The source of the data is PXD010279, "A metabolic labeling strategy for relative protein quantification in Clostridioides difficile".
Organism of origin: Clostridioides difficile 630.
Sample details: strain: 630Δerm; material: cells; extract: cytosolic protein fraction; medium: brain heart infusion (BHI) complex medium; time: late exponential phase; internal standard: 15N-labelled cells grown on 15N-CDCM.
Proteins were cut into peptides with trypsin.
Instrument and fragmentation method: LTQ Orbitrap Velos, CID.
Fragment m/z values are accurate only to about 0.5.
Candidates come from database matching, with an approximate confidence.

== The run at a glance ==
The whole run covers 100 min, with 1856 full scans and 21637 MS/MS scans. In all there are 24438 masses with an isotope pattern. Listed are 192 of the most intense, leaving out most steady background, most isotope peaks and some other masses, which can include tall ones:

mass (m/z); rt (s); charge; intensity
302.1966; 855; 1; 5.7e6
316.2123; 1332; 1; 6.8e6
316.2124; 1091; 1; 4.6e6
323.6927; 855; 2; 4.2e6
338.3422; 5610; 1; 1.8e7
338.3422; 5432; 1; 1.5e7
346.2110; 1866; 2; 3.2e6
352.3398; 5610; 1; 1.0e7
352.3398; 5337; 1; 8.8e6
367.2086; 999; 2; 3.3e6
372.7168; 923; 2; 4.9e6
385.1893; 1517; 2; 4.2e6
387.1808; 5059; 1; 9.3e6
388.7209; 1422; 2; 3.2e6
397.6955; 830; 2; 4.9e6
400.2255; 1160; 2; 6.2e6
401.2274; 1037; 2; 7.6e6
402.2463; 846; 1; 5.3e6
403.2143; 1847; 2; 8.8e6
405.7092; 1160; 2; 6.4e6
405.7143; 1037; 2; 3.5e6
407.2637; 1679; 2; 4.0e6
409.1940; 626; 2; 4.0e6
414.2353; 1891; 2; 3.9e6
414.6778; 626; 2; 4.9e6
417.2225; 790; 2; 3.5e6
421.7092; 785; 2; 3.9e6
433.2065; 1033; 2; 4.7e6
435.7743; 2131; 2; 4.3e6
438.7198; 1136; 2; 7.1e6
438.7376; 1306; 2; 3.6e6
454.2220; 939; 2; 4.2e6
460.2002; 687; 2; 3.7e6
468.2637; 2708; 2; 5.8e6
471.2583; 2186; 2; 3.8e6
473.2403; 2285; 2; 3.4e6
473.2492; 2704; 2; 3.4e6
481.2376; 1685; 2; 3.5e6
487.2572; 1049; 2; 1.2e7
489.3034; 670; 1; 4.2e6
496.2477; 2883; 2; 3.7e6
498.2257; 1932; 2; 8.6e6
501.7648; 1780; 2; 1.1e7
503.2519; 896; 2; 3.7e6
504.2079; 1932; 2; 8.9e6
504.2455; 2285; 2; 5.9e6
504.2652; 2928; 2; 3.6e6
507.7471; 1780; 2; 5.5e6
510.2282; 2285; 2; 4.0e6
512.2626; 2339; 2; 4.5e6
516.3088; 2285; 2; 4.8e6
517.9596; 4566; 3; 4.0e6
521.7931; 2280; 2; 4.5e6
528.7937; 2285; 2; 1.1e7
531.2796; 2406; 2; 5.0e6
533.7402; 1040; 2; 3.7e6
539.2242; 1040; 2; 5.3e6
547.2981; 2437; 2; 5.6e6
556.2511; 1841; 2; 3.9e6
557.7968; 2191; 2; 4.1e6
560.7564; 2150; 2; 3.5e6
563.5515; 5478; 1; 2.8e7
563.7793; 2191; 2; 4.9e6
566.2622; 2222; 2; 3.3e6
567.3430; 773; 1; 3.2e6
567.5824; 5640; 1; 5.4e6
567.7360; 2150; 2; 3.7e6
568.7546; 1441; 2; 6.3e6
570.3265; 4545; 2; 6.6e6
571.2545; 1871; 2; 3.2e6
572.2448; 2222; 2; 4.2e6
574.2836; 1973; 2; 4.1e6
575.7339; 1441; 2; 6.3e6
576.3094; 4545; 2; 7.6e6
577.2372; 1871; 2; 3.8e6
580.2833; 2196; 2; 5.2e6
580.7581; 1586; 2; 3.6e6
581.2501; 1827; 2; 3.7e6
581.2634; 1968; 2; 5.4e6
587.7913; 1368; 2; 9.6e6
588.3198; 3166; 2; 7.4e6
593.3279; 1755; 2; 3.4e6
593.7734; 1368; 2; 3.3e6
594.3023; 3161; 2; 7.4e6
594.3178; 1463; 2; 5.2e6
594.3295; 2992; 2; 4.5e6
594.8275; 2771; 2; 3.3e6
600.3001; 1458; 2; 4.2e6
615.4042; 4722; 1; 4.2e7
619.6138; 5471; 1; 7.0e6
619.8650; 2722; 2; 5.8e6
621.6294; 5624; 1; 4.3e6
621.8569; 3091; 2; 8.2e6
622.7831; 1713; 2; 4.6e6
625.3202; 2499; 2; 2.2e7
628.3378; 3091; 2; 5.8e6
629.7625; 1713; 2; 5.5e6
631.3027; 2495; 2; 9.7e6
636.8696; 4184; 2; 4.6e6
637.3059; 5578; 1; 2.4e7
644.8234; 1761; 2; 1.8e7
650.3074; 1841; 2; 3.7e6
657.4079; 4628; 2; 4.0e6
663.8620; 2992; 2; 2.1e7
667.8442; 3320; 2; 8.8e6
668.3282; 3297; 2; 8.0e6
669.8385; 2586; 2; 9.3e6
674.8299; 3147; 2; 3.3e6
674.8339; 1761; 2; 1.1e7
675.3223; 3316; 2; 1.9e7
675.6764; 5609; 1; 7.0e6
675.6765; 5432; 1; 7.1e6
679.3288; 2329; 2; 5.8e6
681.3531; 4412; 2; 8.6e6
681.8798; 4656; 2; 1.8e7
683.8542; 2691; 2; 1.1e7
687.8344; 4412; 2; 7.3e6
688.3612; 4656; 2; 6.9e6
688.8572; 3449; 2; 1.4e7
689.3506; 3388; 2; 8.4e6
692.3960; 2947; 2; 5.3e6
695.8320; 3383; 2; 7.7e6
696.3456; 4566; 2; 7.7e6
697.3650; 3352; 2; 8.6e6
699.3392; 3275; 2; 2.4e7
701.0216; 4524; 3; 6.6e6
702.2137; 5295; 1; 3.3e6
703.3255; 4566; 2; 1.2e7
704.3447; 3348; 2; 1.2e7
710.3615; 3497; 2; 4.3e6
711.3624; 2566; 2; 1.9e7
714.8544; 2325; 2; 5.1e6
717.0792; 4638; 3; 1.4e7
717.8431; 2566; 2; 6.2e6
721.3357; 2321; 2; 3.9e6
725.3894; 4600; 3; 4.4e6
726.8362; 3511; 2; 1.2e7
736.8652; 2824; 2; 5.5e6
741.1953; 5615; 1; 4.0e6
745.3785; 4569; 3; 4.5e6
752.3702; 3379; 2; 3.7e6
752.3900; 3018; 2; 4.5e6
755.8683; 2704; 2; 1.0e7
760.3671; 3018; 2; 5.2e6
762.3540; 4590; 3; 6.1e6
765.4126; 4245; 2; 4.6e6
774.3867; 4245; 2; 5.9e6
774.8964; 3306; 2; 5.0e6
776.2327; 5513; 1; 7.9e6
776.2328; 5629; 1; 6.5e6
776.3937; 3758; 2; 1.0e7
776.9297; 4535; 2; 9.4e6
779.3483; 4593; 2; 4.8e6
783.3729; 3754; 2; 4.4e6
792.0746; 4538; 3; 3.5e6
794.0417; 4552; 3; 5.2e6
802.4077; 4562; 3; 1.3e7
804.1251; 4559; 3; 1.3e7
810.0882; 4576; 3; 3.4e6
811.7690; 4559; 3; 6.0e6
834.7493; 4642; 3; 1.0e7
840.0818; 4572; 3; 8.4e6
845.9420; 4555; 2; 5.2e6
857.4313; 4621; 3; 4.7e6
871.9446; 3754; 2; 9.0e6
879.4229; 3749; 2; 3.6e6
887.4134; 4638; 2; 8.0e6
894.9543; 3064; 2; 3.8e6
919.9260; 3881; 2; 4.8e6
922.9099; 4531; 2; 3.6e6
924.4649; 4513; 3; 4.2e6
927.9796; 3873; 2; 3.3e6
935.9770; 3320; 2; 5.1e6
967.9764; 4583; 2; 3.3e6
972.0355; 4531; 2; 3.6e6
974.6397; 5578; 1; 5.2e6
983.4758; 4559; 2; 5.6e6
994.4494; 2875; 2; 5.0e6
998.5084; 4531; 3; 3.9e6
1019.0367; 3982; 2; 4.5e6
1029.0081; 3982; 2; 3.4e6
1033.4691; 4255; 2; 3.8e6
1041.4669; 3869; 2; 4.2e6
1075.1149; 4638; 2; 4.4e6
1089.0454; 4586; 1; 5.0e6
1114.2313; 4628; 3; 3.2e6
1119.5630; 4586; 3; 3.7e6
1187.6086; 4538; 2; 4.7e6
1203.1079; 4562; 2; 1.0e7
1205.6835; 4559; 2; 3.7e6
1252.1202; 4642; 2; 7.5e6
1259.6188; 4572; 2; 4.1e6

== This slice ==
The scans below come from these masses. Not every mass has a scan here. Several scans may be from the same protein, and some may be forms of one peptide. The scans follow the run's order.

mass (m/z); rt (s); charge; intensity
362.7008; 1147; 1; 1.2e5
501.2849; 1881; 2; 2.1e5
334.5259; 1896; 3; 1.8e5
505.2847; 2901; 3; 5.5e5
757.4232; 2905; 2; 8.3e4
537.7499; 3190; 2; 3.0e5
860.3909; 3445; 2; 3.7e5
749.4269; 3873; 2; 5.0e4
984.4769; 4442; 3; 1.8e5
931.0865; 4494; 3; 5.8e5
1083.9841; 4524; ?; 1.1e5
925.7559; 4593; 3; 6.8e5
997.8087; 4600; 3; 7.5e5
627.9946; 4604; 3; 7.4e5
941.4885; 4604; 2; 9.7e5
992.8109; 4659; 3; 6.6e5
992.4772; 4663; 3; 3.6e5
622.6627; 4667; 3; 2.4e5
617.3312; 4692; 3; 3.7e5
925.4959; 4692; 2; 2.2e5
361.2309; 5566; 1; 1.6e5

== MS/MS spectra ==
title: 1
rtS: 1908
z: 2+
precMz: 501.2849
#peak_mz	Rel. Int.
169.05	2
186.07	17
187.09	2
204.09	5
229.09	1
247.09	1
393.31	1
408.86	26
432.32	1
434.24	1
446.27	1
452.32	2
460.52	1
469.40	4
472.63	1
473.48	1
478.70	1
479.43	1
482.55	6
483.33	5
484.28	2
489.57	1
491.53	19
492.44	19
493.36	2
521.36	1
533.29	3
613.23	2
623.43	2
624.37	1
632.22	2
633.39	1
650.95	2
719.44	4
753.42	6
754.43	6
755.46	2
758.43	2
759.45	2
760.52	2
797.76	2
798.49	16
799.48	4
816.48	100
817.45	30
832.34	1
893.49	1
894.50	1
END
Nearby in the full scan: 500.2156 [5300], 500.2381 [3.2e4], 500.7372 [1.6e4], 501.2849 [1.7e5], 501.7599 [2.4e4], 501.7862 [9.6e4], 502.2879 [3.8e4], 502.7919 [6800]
Sequences that fit:
1. GKPSVTLDGK, probability 99%
Peak assignments: y(2)+ = 204.09; y(5)+ = 533.29; y(7)+ = 719.44; y(8)+ = 816.48; y(8)++ = 408.86; b(2)+ = 186.07; b(5)+ = 469.40; b(8)+ = 798.49; b(2)-NH3+ = 169.05; precursor-H2O++ = 492.44; y(8)+ M+1 = 817.45

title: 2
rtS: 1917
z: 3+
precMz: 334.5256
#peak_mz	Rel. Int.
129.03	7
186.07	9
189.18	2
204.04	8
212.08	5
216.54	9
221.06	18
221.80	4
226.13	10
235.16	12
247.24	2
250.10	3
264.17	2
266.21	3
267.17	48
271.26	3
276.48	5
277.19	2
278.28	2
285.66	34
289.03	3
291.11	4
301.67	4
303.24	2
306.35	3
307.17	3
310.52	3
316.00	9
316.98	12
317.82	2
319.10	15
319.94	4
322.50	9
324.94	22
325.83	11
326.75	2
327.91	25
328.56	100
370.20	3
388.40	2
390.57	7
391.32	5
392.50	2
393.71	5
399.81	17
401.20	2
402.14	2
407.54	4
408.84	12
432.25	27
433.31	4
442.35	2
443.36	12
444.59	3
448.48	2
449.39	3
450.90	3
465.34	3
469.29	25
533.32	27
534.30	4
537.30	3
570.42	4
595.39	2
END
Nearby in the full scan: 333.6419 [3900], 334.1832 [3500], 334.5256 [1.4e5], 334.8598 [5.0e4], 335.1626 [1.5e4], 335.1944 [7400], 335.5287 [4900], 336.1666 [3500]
The same neutral mass as scan 1, in a different charge state and at about the same time. Shared peaks include scan 1's b(5)+, y(2)+, y(5)+ and y(8)++.
Sequences that fit:
1. GKPSVTLDGK, probability 99%
Peak assignments: y(2)+ = 204.04; y(3)+ = 319.10; y(4)+ = 432.25; y(5)+ = 533.32; y(5)++ = 267.17; y(6)++ = 316.98; y(8)++ = 408.84; b(4)+ = 370.20; b(5)+ = 469.29; b(5)++ = 235.16; b(6)++ = 285.66; b(5)-H2O++ = 226.13; b(2)+ or y(2)-H2O+ = 186.07; b(8)++ or y(8)-H2O++ = 399.81; precursor-H2O+++ = 328.56; y(4)+ M+1 = 433.31; y(5)+ M+1 = 534.30

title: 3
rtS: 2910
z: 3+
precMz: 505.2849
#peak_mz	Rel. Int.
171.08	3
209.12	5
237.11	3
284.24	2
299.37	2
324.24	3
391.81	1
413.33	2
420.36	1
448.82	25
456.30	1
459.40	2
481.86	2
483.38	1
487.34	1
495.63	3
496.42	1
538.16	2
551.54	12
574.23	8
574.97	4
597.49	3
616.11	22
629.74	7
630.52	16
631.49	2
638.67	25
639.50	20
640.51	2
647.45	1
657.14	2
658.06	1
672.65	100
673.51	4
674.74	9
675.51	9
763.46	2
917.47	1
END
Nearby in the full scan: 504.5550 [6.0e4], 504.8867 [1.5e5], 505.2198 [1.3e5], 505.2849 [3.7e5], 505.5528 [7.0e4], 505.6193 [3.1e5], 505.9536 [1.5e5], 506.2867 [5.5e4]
Sequences that fit:
1. AVLEGM[+15.9949]DGKPIVIR, probability 90%
Peak assignments: y(5)+ = 597.49; y(5)++ = 299.37; y(10)++ = 551.54; y(11)++ = 616.11; y(12)++ = 672.65; y(12)+++ = 448.82; b(2)+ = 171.08; b(4)+ = 413.33; b(9)+ = 917.47

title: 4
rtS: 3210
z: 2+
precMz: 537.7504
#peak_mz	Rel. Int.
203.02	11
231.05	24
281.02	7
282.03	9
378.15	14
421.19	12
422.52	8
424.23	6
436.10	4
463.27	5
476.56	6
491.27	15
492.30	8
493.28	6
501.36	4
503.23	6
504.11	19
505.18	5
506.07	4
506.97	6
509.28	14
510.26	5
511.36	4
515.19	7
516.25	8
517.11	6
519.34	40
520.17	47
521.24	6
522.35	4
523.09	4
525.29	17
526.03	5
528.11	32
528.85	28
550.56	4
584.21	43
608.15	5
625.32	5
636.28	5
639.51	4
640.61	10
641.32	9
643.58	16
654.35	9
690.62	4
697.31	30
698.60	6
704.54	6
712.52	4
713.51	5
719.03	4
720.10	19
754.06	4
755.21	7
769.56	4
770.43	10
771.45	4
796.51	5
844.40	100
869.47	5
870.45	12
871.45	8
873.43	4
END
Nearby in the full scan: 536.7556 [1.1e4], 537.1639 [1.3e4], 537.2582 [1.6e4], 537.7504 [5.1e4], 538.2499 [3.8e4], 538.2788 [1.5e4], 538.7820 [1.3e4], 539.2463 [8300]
Sequences that fit:
1. TEFLYMDR, probability 98%
Peak assignments: y(3)+ = 421.19; y(4)+ = 584.21; y(5)+ = 697.31; y(6)+ = 844.40; b(2)+ = 231.05; b(3)+ = 378.15; b(4)+ = 491.27; b(5)+ = 654.35; b(5)-H2O+ = 636.28; a(2)+ = 203.02; a(4)+ = 463.27; precursor-H2O++ = 528.85

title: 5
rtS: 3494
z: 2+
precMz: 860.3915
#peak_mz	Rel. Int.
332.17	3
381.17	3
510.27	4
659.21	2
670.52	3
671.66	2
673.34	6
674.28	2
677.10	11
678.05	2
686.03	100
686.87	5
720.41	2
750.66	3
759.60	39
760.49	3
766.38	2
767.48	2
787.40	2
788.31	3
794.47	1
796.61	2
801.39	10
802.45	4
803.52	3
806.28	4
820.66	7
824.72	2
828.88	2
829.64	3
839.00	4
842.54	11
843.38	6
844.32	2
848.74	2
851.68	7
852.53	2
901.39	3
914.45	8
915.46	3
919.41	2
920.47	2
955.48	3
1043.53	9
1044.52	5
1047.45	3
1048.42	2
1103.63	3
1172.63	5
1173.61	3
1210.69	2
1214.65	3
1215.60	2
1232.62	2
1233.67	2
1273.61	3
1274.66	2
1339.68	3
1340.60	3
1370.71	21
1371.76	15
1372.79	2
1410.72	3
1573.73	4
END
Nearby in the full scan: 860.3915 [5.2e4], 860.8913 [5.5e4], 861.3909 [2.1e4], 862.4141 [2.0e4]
Sequences that fit:
1. DSFPTEEIQYEAYK, probability 99%
Peak assignments: y(3)+ = 381.17; y(4)+ = 510.27; y(5)+ = 673.34; y(6)+ = 801.39; y(7)+ = 914.45; y(8)+ = 1043.53; y(9)+ = 1172.63; y(10)+ = 1273.61; y(11)+ = 1370.71; y(11)++ = 686.03; y(12)++ = 759.60; b(7)+ = 806.28; b(8)+ = 919.41; b(9)+ = 1047.45; b(10)+ = 1210.69; b(11)+ = 1339.68; b(12)+ = 1410.72; b(13)+ = 1573.73; b(3)-H2O+ = 332.17; b(7)-H2O+ = 788.31; b(8)-H2O+ = 901.39; y(5)+ M+1 = 674.28; y(6)+ M+1 = 802.45; y(7)+ M+1 = 915.46; b(8)+ M+1 = 920.47; y(8)+ M+1 = 1044.52; b(9)+ M+1 = 1048.42; y(9)+ M+1 = 1173.61; y(10)+ M+1 = 1274.66; b(11)+ M+1 = 1340.60; y(11)+ M+1 = 1371.76

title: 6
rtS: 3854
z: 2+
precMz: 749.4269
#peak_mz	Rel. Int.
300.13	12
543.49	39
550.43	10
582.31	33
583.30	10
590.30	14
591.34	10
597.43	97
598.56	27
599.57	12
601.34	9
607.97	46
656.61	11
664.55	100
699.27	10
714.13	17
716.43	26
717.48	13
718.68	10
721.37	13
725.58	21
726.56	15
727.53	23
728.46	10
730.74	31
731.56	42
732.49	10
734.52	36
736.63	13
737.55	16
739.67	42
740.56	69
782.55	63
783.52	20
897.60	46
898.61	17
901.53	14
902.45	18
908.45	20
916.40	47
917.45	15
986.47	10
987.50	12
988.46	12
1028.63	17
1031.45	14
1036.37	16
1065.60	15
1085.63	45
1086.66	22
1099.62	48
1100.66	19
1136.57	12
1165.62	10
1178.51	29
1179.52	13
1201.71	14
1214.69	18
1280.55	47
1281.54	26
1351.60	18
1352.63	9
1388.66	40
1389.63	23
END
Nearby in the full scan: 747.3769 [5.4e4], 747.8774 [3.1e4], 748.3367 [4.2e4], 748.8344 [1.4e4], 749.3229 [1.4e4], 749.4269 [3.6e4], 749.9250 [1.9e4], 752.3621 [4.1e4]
Compared with scan 3, the neutral mass is about 15.99 Da lighter. Shared peaks include scan 3's y(5)+. Moved by the same mass, divided by the ion's charge: scan 3's b(9)+ to 901.53, y(10)++ to 543.49, y(11)++ to 607.97, y(12)++ to 664.55.
Sequences that fit:
1. AVLEGMDGKPIVIR, probability 99%
Peak assignments: y(5)+ = 597.43; y(6)+ = 725.58; y(7)+ = 782.55; y(8)+ = 897.60; y(9)+ = 1028.63; y(10)+ = 1085.63; y(10)++ = 543.49; y(11)+ = 1214.69; y(11)++ = 607.97; y(12)++ = 664.55; y(13)++ = 714.13; b(6)+ = 601.34; b(7)+ = 716.43; b(9)+ = 901.53; precursor-H2O++ = 740.56; y(5)+ M+1 = 598.56; b(7)+ M+1 = 717.48; y(7)+ M+1 = 783.52; y(8)+ M+1 = 898.61; y(10)+ M+1 = 1086.66

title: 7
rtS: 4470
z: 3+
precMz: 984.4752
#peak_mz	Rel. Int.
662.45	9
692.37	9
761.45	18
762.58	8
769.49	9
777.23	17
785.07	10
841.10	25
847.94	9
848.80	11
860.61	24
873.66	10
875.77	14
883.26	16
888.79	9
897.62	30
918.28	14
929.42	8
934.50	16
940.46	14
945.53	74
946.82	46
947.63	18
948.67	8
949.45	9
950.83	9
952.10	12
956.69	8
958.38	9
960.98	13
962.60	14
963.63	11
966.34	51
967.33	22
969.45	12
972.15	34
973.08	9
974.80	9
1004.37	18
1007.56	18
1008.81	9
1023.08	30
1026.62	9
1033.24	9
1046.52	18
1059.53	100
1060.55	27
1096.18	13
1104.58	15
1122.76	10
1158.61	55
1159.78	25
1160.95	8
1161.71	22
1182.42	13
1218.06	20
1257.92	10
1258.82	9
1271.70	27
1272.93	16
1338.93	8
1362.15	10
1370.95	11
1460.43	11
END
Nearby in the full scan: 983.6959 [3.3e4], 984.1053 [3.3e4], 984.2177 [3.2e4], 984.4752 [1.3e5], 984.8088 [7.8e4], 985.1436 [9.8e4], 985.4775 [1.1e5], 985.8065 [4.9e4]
Sequences that fit:
1. VKDGDFVVFN[+0.9840]GDTGEVIVNPDEETINK, probability 80%
Peak assignments: y(8)+ = 945.53; y(9)+ = 1059.53; y(10)+ = 1158.61; y(11)+ = 1271.70; y(19)++ = 1046.52; y(20)++ = 1096.18; b(6)+ = 662.45; b(7)+ = 761.45; b(9)+ = 1007.56; b(16)++ = 841.10; b(17)++ = 897.62; b(18)++ = 946.82; b(10)-H2O+ = 1104.58; b(7)+ M+1 = 762.58; y(9)+ M+1 = 1060.55; y(10)+ M+1 = 1159.78

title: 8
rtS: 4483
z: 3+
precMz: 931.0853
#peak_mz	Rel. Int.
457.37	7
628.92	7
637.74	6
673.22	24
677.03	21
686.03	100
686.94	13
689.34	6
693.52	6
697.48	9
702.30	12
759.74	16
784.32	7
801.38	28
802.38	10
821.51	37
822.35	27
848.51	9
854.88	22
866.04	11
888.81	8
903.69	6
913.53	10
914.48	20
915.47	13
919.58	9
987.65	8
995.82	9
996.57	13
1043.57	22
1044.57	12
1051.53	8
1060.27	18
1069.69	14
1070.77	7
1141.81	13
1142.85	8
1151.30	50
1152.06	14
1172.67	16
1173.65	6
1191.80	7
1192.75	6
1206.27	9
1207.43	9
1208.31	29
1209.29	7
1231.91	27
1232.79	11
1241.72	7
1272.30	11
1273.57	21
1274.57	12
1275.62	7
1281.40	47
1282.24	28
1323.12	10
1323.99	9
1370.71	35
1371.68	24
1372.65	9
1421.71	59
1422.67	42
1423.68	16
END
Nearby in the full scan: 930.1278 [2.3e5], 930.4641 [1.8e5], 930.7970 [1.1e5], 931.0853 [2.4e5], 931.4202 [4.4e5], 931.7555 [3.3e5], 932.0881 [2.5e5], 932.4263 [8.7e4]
Against scan 5, the neutral mass is about 1071.47 Da heavier. The peaks in common include that scan's y(5)+, y(7)+, y(8)+, y(9)+, y(10)+, y(11)+ and y(11)++.
Sequences that fit:
1. TEFLYM[+15.9949]DRDSFPTEEIQYEAYK, probability 99%
Peak assignments: y(5)+ = 673.22; y(7)+ = 914.48; y(8)+ = 1043.57; y(9)+ = 1172.67; y(10)+ = 1273.57; y(11)+ = 1370.71; y(11)++ = 686.03; y(17)++ = 1069.69; y(18)++ = 1151.30; y(19)++ = 1207.43; y(20)++ = 1281.40; b(11)+ = 1421.71; b(17)++ = 1060.27; b(18)++ = 1141.81; b(19)++ = 1206.27; b(20)++ = 1241.72; b(21)++ = 1323.12; y(11)-H2O++ = 677.03; y(20)-H2O++ = 1272.30; b(11)-H2O++ = 702.30; b(14)-H2O++ = 866.04; b(12)++ or y(12)++ = 759.74; y(6)+ or b(6)+ = 801.38; b(16)++ or y(16)++ = 995.82; y(7)+ M+1 = 915.47; y(8)+ M+1 = 1044.57; y(9)+ M+1 = 1173.65; y(11)+ M+1 = 1371.68; b(11)+ M+1 = 1422.67

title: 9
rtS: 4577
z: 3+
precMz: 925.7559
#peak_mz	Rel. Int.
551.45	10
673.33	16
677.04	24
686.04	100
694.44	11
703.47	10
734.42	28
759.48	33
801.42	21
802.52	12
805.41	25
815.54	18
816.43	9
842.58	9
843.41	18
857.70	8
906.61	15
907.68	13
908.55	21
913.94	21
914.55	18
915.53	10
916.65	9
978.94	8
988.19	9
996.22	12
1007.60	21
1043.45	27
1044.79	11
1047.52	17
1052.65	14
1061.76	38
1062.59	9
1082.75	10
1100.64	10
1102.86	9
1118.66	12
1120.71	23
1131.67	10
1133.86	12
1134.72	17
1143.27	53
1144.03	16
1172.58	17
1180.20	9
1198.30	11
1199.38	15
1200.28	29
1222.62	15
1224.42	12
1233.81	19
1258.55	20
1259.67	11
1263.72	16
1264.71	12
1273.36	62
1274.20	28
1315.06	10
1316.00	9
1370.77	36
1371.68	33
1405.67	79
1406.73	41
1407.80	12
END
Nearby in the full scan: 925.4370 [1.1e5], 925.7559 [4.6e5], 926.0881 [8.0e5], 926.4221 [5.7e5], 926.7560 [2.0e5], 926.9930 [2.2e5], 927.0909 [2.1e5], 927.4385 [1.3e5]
Against scan 8, the neutral mass is about 15.99 Da lighter. Shared peaks include that scan's y(5)+, y(7)+, y(8)+, y(9)+, y(11)+ and y(11)++. Shifted by that mass, divided by the ion's charge: that scan's b(11)+ to 1405.67, b(19)++ to 1198.30, b(20)++ to 1233.81, b(21)++ to 1315.06, y(17)++ to 1061.76.
Sequences that fit:
1. TEFLYMDRDSFPTEEIQYEAYK, probability 99%
Peak assignments: y(5)+ = 673.33; y(6)+ = 801.42; y(7)+ = 914.55; y(8)+ = 1043.45; y(9)+ = 1172.58; y(11)+ = 1370.77; y(11)++ = 686.04; y(12)++ = 759.48; y(16)++ = 996.22; y(17)++ = 1061.76; y(18)++ = 1143.27; y(20)++ = 1273.36; b(10)+ = 1258.55; b(11)+ = 1405.67; b(11)++ = 703.47; b(16)++ = 988.19; b(19)++ = 1198.30; b(20)++ = 1233.81; b(21)++ = 1315.06; y(7)+ M+1 = 915.53; b(10)+ M+1 = 1259.67; y(11)+ M+1 = 1371.68; b(11)+ M+1 = 1406.73

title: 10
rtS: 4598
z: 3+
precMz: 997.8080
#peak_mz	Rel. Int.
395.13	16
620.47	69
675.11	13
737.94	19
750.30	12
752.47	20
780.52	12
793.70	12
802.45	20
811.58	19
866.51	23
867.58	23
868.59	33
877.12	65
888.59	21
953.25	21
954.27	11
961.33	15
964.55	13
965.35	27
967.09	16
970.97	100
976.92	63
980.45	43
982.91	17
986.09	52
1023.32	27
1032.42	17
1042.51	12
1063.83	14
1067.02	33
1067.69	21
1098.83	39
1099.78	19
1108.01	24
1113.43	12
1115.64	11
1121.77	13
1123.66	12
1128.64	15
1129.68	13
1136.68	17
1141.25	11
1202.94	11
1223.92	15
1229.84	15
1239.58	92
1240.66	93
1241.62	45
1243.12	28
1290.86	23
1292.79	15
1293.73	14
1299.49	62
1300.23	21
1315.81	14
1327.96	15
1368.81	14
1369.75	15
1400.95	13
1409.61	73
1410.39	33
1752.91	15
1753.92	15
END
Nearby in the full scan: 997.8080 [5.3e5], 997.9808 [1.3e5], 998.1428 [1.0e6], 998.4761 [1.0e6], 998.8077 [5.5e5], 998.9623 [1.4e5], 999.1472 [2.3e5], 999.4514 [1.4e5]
Sequences that fit:
1. TLDIGGDKELSYLSMEPEM[+15.9949]NPFLGYR, probability 99%
Peak assignments: y(3)+ = 395.13; y(6)+ = 752.47; y(7)+ = 866.51; y(10)+ = 1239.58; y(10)++ = 620.47; y(11)+ = 1368.81; y(12)++ = 750.30; y(13)++ = 793.70; y(17)++ = 1032.42; b(10)+ = 1042.51; b(12)+ = 1292.79; b(16)+ = 1752.91; b(16)++ = 877.12; b(19)++ = 1063.83; b(23)++ = 1299.49; b(24)++ = 1327.96; b(25)++ = 1409.61; b(14)-H2O++ = 737.94; b(12)+ M+1 = 1293.73; y(11)+ M+1 = 1369.75; b(16)+ M+1 = 1753.92

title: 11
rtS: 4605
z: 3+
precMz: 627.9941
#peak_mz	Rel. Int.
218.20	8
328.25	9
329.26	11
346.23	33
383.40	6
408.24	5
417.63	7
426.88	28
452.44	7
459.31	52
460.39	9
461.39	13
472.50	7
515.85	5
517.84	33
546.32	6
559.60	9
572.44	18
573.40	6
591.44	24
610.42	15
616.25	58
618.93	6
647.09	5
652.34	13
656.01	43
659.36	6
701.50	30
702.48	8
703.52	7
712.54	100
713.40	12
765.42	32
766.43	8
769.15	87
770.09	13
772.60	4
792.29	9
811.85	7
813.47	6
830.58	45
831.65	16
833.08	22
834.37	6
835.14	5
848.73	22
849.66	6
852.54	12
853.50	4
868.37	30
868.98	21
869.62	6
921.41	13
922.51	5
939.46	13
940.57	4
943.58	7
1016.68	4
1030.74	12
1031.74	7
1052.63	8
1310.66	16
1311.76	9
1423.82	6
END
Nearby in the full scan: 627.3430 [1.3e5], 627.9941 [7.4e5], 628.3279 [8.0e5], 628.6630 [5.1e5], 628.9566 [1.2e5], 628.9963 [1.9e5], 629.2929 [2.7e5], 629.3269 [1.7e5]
Sequences that fit:
1. IM[+15.9949]FPM[+15.9949]ISSLEELLQAK, probability 99%
Peak assignments: y(2)+ = 218.20; y(3)+ = 346.23; y(4)+ = 459.31; y(5)+ = 572.44; y(6)+ = 701.50; y(7)+ = 830.58; y(8)+ = 943.58; y(8)++ = 472.50; y(9)+ = 1030.74; y(9)++ = 515.85; y(10)++ = 559.60; y(11)++ = 616.25; b(3)+ = 408.24; b(5)+ = 652.34; b(6)+ = 765.42; b(7)+ = 852.54; b(7)++ = 426.88; b(8)+ = 939.46; b(9)+ = 1052.63; b(10)++ = 591.44; b(11)+ = 1310.66; b(11)++ = 656.01; b(12)+ = 1423.82; b(12)++ = 712.54; b(13)++ = 769.15; b(14)++ = 833.08; b(15)++ = 868.37; y(3)-H2O+ = 328.25; y(3)-NH3+ = 329.26; y(7)-NH3+ = 813.47; b(7)-H2O+ = 834.37; b(8)-H2O+ = 921.41; b(8)-H2O++ = 461.39; b(9)-H2O++ = 517.84; b(11)-H2O++ = 647.09; y(4)+ M+1 = 460.39; y(5)+ M+1 = 573.40; y(6)+ M+1 = 702.48; b(6)+ M+1 = 766.43; y(7)+ M+1 = 831.65; b(7)+ M+1 = 853.50; b(8)-H2O+ M+1 = 922.51; b(8)+ M+1 = 940.57; y(9)+ M+1 = 1031.74; b(11)+ M+1 = 1311.76

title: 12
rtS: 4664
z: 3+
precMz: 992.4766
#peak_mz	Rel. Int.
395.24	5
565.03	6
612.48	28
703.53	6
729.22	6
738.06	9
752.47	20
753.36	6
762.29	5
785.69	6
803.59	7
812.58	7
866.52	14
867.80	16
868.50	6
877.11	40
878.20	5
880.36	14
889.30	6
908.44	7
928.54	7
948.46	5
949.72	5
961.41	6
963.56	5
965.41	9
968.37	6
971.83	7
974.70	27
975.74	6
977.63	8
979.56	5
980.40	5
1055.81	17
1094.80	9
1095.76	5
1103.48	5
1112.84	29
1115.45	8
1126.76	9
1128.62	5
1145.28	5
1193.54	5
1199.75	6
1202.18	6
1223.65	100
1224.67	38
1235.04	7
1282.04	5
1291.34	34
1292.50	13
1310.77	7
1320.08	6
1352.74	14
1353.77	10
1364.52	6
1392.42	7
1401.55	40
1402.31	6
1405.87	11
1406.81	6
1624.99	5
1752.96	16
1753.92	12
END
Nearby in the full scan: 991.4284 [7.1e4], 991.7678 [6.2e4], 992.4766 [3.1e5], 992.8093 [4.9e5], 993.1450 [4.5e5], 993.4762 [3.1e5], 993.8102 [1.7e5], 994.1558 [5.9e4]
Compared with scan 10, this peptide measures about 15.99 Da lighter. The peaks in common include that scan's b(16)+, b(16)++, y(3)+, y(6)+ and y(7)+. Shifted by that mass, divided by the ion's charge: scan 10's b(19)++ to 1055.81, b(23)++ to 1291.34, b(25)++ to 1401.55, y(10)+ to 1223.65, y(10)++ to 612.48.
Sequences that fit:
1. TLDIGGDKELSYLSMEPEMNPFLGYR, probability 90%
Peak assignments: y(3)+ = 395.24; y(6)+ = 752.47; y(7)+ = 866.52; y(9)+ = 1126.76; y(10)+ = 1223.65; y(10)++ = 612.48; y(11)+ = 1352.74; b(13)+ = 1405.87; b(13)++ = 703.53; b(15)++ = 812.58; b(16)+ = 1752.96; b(16)++ = 877.11; b(19)++ = 1055.81; b(20)++ = 1112.84; b(23)++ = 1291.34; b(25)++ = 1401.55; y(8)-H2O+ = 979.56; b(14)-H2O++ = 738.06; b(15)-H2O++ = 803.59; b(24)-H2O++ = 1310.77; b(25)-H2O++ = 1392.42; y(6)+ M+1 = 753.36; y(10)+ M+1 = 1224.67; y(11)+ M+1 = 1353.77; b(13)+ M+1 = 1406.81; b(16)+ M+1 = 1753.92

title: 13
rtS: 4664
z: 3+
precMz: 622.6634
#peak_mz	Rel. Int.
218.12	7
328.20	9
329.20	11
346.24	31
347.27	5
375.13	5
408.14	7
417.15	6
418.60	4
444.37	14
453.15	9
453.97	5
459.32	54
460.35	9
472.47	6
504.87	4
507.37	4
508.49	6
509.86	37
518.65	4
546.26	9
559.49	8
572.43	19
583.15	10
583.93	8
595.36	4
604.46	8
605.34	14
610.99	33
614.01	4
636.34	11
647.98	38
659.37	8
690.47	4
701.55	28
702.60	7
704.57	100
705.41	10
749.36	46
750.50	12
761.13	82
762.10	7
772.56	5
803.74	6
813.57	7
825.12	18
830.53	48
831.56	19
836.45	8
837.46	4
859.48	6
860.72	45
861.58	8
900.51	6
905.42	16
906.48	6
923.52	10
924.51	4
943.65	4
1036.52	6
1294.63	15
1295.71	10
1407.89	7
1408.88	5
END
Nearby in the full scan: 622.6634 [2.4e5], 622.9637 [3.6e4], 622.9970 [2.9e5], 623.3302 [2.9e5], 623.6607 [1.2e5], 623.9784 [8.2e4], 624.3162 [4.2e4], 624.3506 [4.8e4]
Relative to scan 11, this peptide measures about 15.99 Da lighter. The peaks in common include scan 11's y(3)+, y(4)+, y(5)+, y(6)+, y(7)+, y(8)+, y(8)++ and y(10)++. Moved by the same mass: scan 11's b(5)+ to 636.34, b(6)+ to 749.36, b(7)+ to 836.45, b(8)+ to 923.52, b(9)+ to 1036.52.
Sequences that fit:
1. IM[+15.9949]FPMISSLEELLQAK, probability 85%
2. IMFPM[+15.9949]ISSLEELLQAK, probability 15%
These differ only in where the modification sits.
Peak assignments for the leading candidate: y(2)+ = 218.12; y(3)+ = 346.24; y(4)+ = 459.32; y(5)+ = 572.43; y(6)+ = 701.55; y(7)+ = 830.53; y(8)+ = 943.65; y(8)++ = 472.47; y(10)++ = 559.49; y(14)++ = 803.74; b(3)+ = 408.14; b(5)+ = 636.34; b(6)+ = 749.36; b(7)+ = 836.45; b(8)+ = 923.52; b(9)+ = 1036.52; b(10)++ = 583.15; b(11)+ = 1294.63; b(11)++ = 647.98; b(12)++ = 704.57; b(13)++ = 761.13; b(14)++ = 825.12; b(15)++ = 860.72; y(3)-H2O+ = 328.20; y(3)-NH3+ = 329.20; y(7)-NH3+ = 813.57; b(8)-H2O+ = 905.42; b(9)-H2O++ = 509.86; y(4)+ M+1 = 460.35; y(6)+ M+1 = 702.60; b(6)+ M+1 = 750.50; y(7)+ M+1 = 831.56; b(7)+ M+1 = 837.46; b(8)-H2O+ M+1 = 906.48; b(8)+ M+1 = 924.51; b(11)+ M+1 = 1295.71

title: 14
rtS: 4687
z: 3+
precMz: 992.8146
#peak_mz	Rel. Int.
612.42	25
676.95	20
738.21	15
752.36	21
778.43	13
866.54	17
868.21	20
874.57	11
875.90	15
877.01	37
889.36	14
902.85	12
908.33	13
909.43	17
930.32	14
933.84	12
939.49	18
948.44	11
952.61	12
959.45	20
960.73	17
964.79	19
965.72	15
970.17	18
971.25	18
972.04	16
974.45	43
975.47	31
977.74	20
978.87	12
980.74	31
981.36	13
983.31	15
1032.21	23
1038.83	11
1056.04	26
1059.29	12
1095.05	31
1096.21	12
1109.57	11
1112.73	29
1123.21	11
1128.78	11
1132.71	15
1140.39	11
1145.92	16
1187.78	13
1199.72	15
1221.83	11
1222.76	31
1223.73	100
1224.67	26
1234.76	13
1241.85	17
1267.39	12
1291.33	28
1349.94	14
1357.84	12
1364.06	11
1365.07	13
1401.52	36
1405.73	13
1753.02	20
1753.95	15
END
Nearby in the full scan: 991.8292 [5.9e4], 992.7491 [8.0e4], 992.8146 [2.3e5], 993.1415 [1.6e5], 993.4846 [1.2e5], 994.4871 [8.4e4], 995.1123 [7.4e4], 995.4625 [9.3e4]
Sequences that fit:
1. TLDIGGDKELSYLSMEPEMNPFLGYR isolated at M+1, probability 85%
Peak assignments: y(6)+ = 752.36; y(7)+ = 866.54; y(10)+ = 1223.73; y(10)++ = 612.42; y(11)++ = 676.95; y(22)++ = 1267.39; b(13)+ = 1405.73; b(16)+ = 1753.02; b(16)++ = 877.01; b(22)++ = 1234.76; b(23)++ = 1291.33; b(25)++ = 1401.52; y(9)-NH3+ = 1109.57; b(14)-H2O++ = 738.21; b(16)-H2O++ = 868.21; b(20)++ or b(11)-NH3+ = 1112.73; y(10)+ M+1 = 1224.67; b(16)+ M+1 = 1753.95

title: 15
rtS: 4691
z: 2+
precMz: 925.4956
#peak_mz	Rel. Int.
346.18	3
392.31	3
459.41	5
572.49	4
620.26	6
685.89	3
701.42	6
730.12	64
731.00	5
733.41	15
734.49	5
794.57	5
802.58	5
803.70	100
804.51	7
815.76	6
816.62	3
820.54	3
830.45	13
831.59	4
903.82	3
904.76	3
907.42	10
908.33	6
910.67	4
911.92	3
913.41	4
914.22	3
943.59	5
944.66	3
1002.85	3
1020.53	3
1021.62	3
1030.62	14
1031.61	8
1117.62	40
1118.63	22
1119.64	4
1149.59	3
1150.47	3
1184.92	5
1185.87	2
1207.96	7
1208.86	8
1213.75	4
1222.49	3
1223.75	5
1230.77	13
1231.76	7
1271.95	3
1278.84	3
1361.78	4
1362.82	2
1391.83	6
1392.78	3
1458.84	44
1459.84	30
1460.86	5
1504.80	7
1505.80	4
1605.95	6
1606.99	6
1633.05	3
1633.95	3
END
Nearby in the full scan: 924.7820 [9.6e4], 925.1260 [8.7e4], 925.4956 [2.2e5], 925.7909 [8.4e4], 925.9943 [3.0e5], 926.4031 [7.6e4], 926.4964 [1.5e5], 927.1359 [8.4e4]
Against scan 13, this peptide measures about 15.99 Da lighter. Shared peaks include that scan's y(3)+, y(4)+, y(5)+, y(6)+, y(7)+, y(8)+ and y(14)++. Moved by the same mass: that scan's b(3)+ to 392.31, b(5)+ to 620.26, b(6)+ to 733.41, b(7)+ to 820.54, b(8)+ to 907.42.
Sequences that fit:
1. IMFPMISSLEELLQAK, probability 99%
Peak assignments: y(3)+ = 346.18; y(4)+ = 459.41; y(5)+ = 572.49; y(6)+ = 701.42; y(7)+ = 830.45; y(8)+ = 943.59; y(9)+ = 1030.62; y(10)+ = 1117.62; y(11)+ = 1230.77; y(12)+ = 1361.78; y(13)+ = 1458.84; y(13)++ = 730.12; y(14)+ = 1605.95; y(14)++ = 803.70; b(3)+ = 392.31; b(5)+ = 620.26; b(6)+ = 733.41; b(7)+ = 820.54; b(8)+ = 907.42; b(9)+ = 1020.53; b(10)+ = 1149.59; b(12)+ = 1391.83; b(13)+ = 1504.80; y(11)-NH3+ = 1213.75; b(6)+ M+1 = 734.49; y(7)+ M+1 = 831.59; b(8)+ M+1 = 908.33; y(8)+ M+1 = 944.66; y(9)+ M+1 = 1031.61; y(10)+ M+1 = 1118.63; y(11)+ M+1 = 1231.76; y(12)+ M+1 = 1362.82; b(12)+ M+1 = 1392.78; y(13)+ M+1 = 1459.84; b(13)+ M+1 = 1505.80; y(14)+ M+1 = 1606.99

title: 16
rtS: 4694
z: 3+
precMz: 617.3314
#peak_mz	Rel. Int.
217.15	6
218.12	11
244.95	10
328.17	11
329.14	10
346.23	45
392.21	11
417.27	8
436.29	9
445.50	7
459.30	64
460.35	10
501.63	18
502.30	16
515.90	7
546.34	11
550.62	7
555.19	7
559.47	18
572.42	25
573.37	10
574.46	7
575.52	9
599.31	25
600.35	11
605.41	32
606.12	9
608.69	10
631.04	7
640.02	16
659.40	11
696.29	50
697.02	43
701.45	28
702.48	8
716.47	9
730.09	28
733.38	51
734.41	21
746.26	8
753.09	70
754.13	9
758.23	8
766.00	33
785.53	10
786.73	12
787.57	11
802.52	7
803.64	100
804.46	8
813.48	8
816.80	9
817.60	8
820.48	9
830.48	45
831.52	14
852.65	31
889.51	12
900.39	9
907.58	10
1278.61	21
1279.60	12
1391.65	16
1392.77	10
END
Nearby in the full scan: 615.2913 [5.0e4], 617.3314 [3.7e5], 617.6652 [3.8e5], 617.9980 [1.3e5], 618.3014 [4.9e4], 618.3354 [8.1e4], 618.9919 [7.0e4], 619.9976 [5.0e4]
The same neutral mass as scan 15, at another charge and at about the same time. The peaks in common include scan 15's b(12)+, y(3)+, y(4)+, y(5)+, y(6)+, y(7)+, y(13)++ and y(14)++.
Sequences that fit:
1. IMFPMISSLEELLQAK, probability 99%
Peak assignments: y(2)+ = 218.12; y(3)+ = 346.23; y(4)+ = 459.30; y(5)+ = 572.42; y(6)+ = 701.45; y(7)+ = 830.48; y(9)++ = 515.90; y(10)++ = 559.47; y(13)++ = 730.09; y(14)++ = 803.64; b(3)+ = 392.21; b(6)+ = 733.38; b(7)+ = 820.48; b(8)+ = 907.58; b(10)++ = 575.52; b(11)+ = 1278.61; b(11)++ = 640.02; b(12)+ = 1391.65; b(12)++ = 696.29; b(13)++ = 753.09; b(14)++ = 816.80; b(15)++ = 852.65; y(3)-H2O+ = 328.17; y(7)-NH3+ = 813.48; b(7)-H2O+ = 802.52; b(8)-H2O++ = 445.50; b(11)-H2O++ = 631.04; a(2)+ = 217.15; y(4)+ M+1 = 460.35; y(5)+ M+1 = 573.37; y(6)+ M+1 = 702.48; b(6)+ M+1 = 734.41; y(7)+ M+1 = 831.52; b(11)+ M+1 = 1279.60; b(12)+ M+1 = 1392.77

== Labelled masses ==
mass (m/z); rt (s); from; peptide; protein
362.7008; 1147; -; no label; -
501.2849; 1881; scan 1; GKPSVTLDGK; ptsI
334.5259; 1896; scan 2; GKPSVTLDGK; ptsI
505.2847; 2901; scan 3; AVLEGM[+15.9949]DGKPIVIR; ptsI
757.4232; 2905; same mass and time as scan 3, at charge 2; AVLEGM[+15.9949]DGKPIVIR; ptsI
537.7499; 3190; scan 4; TEFLYMDR; ptsI
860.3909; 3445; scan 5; DSFPTEEIQYEAYK; ptsI
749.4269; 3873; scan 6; AVLEGMDGKPIVIR; ptsI
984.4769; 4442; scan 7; VKDGDFVVFN[+0.9840]GDTGEVIVNPDEETINK (uncertain); ptsI, if the peptide is right
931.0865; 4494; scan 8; TEFLYM[+15.9949]DRDSFPTEEIQYEAYK; ptsI
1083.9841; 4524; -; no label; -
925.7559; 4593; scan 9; TEFLYMDRDSFPTEEIQYEAYK; ptsI
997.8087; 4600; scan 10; TLDIGGDKELSYLSMEPEM[+15.9949]NPFLGYR; ptsI
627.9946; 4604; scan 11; IM[+15.9949]FPM[+15.9949]ISSLEELLQAK; ptsI
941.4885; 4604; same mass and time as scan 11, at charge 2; IM[+15.9949]FPM[+15.9949]ISSLEELLQAK; ptsI
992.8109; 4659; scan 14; TLDIGGDKELSYLSMEPEMNPFLGYR isolated at M+1; ptsI
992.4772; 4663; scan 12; TLDIGGDKELSYLSMEPEMNPFLGYR; ptsI
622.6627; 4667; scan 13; IM[+15.9949]FPMISSLEELLQAK (site uncertain); ptsI
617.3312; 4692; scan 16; IMFPMISSLEELLQAK; ptsI
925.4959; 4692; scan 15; IMFPMISSLEELLQAK; ptsI
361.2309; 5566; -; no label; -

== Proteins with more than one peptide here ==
- Scans 1, 2, 3, 4, 5, 6, 8, 9, 10, 11, 12, 13, 14, 15 and 16: 7 peptides of Phosphoenolpyruvate-protein phosphotransferase (ptsI, Q183J1). These scans cover residues 257-266, 296-357 and 387-402 of its 570 residues. Scan 7 may belong here too.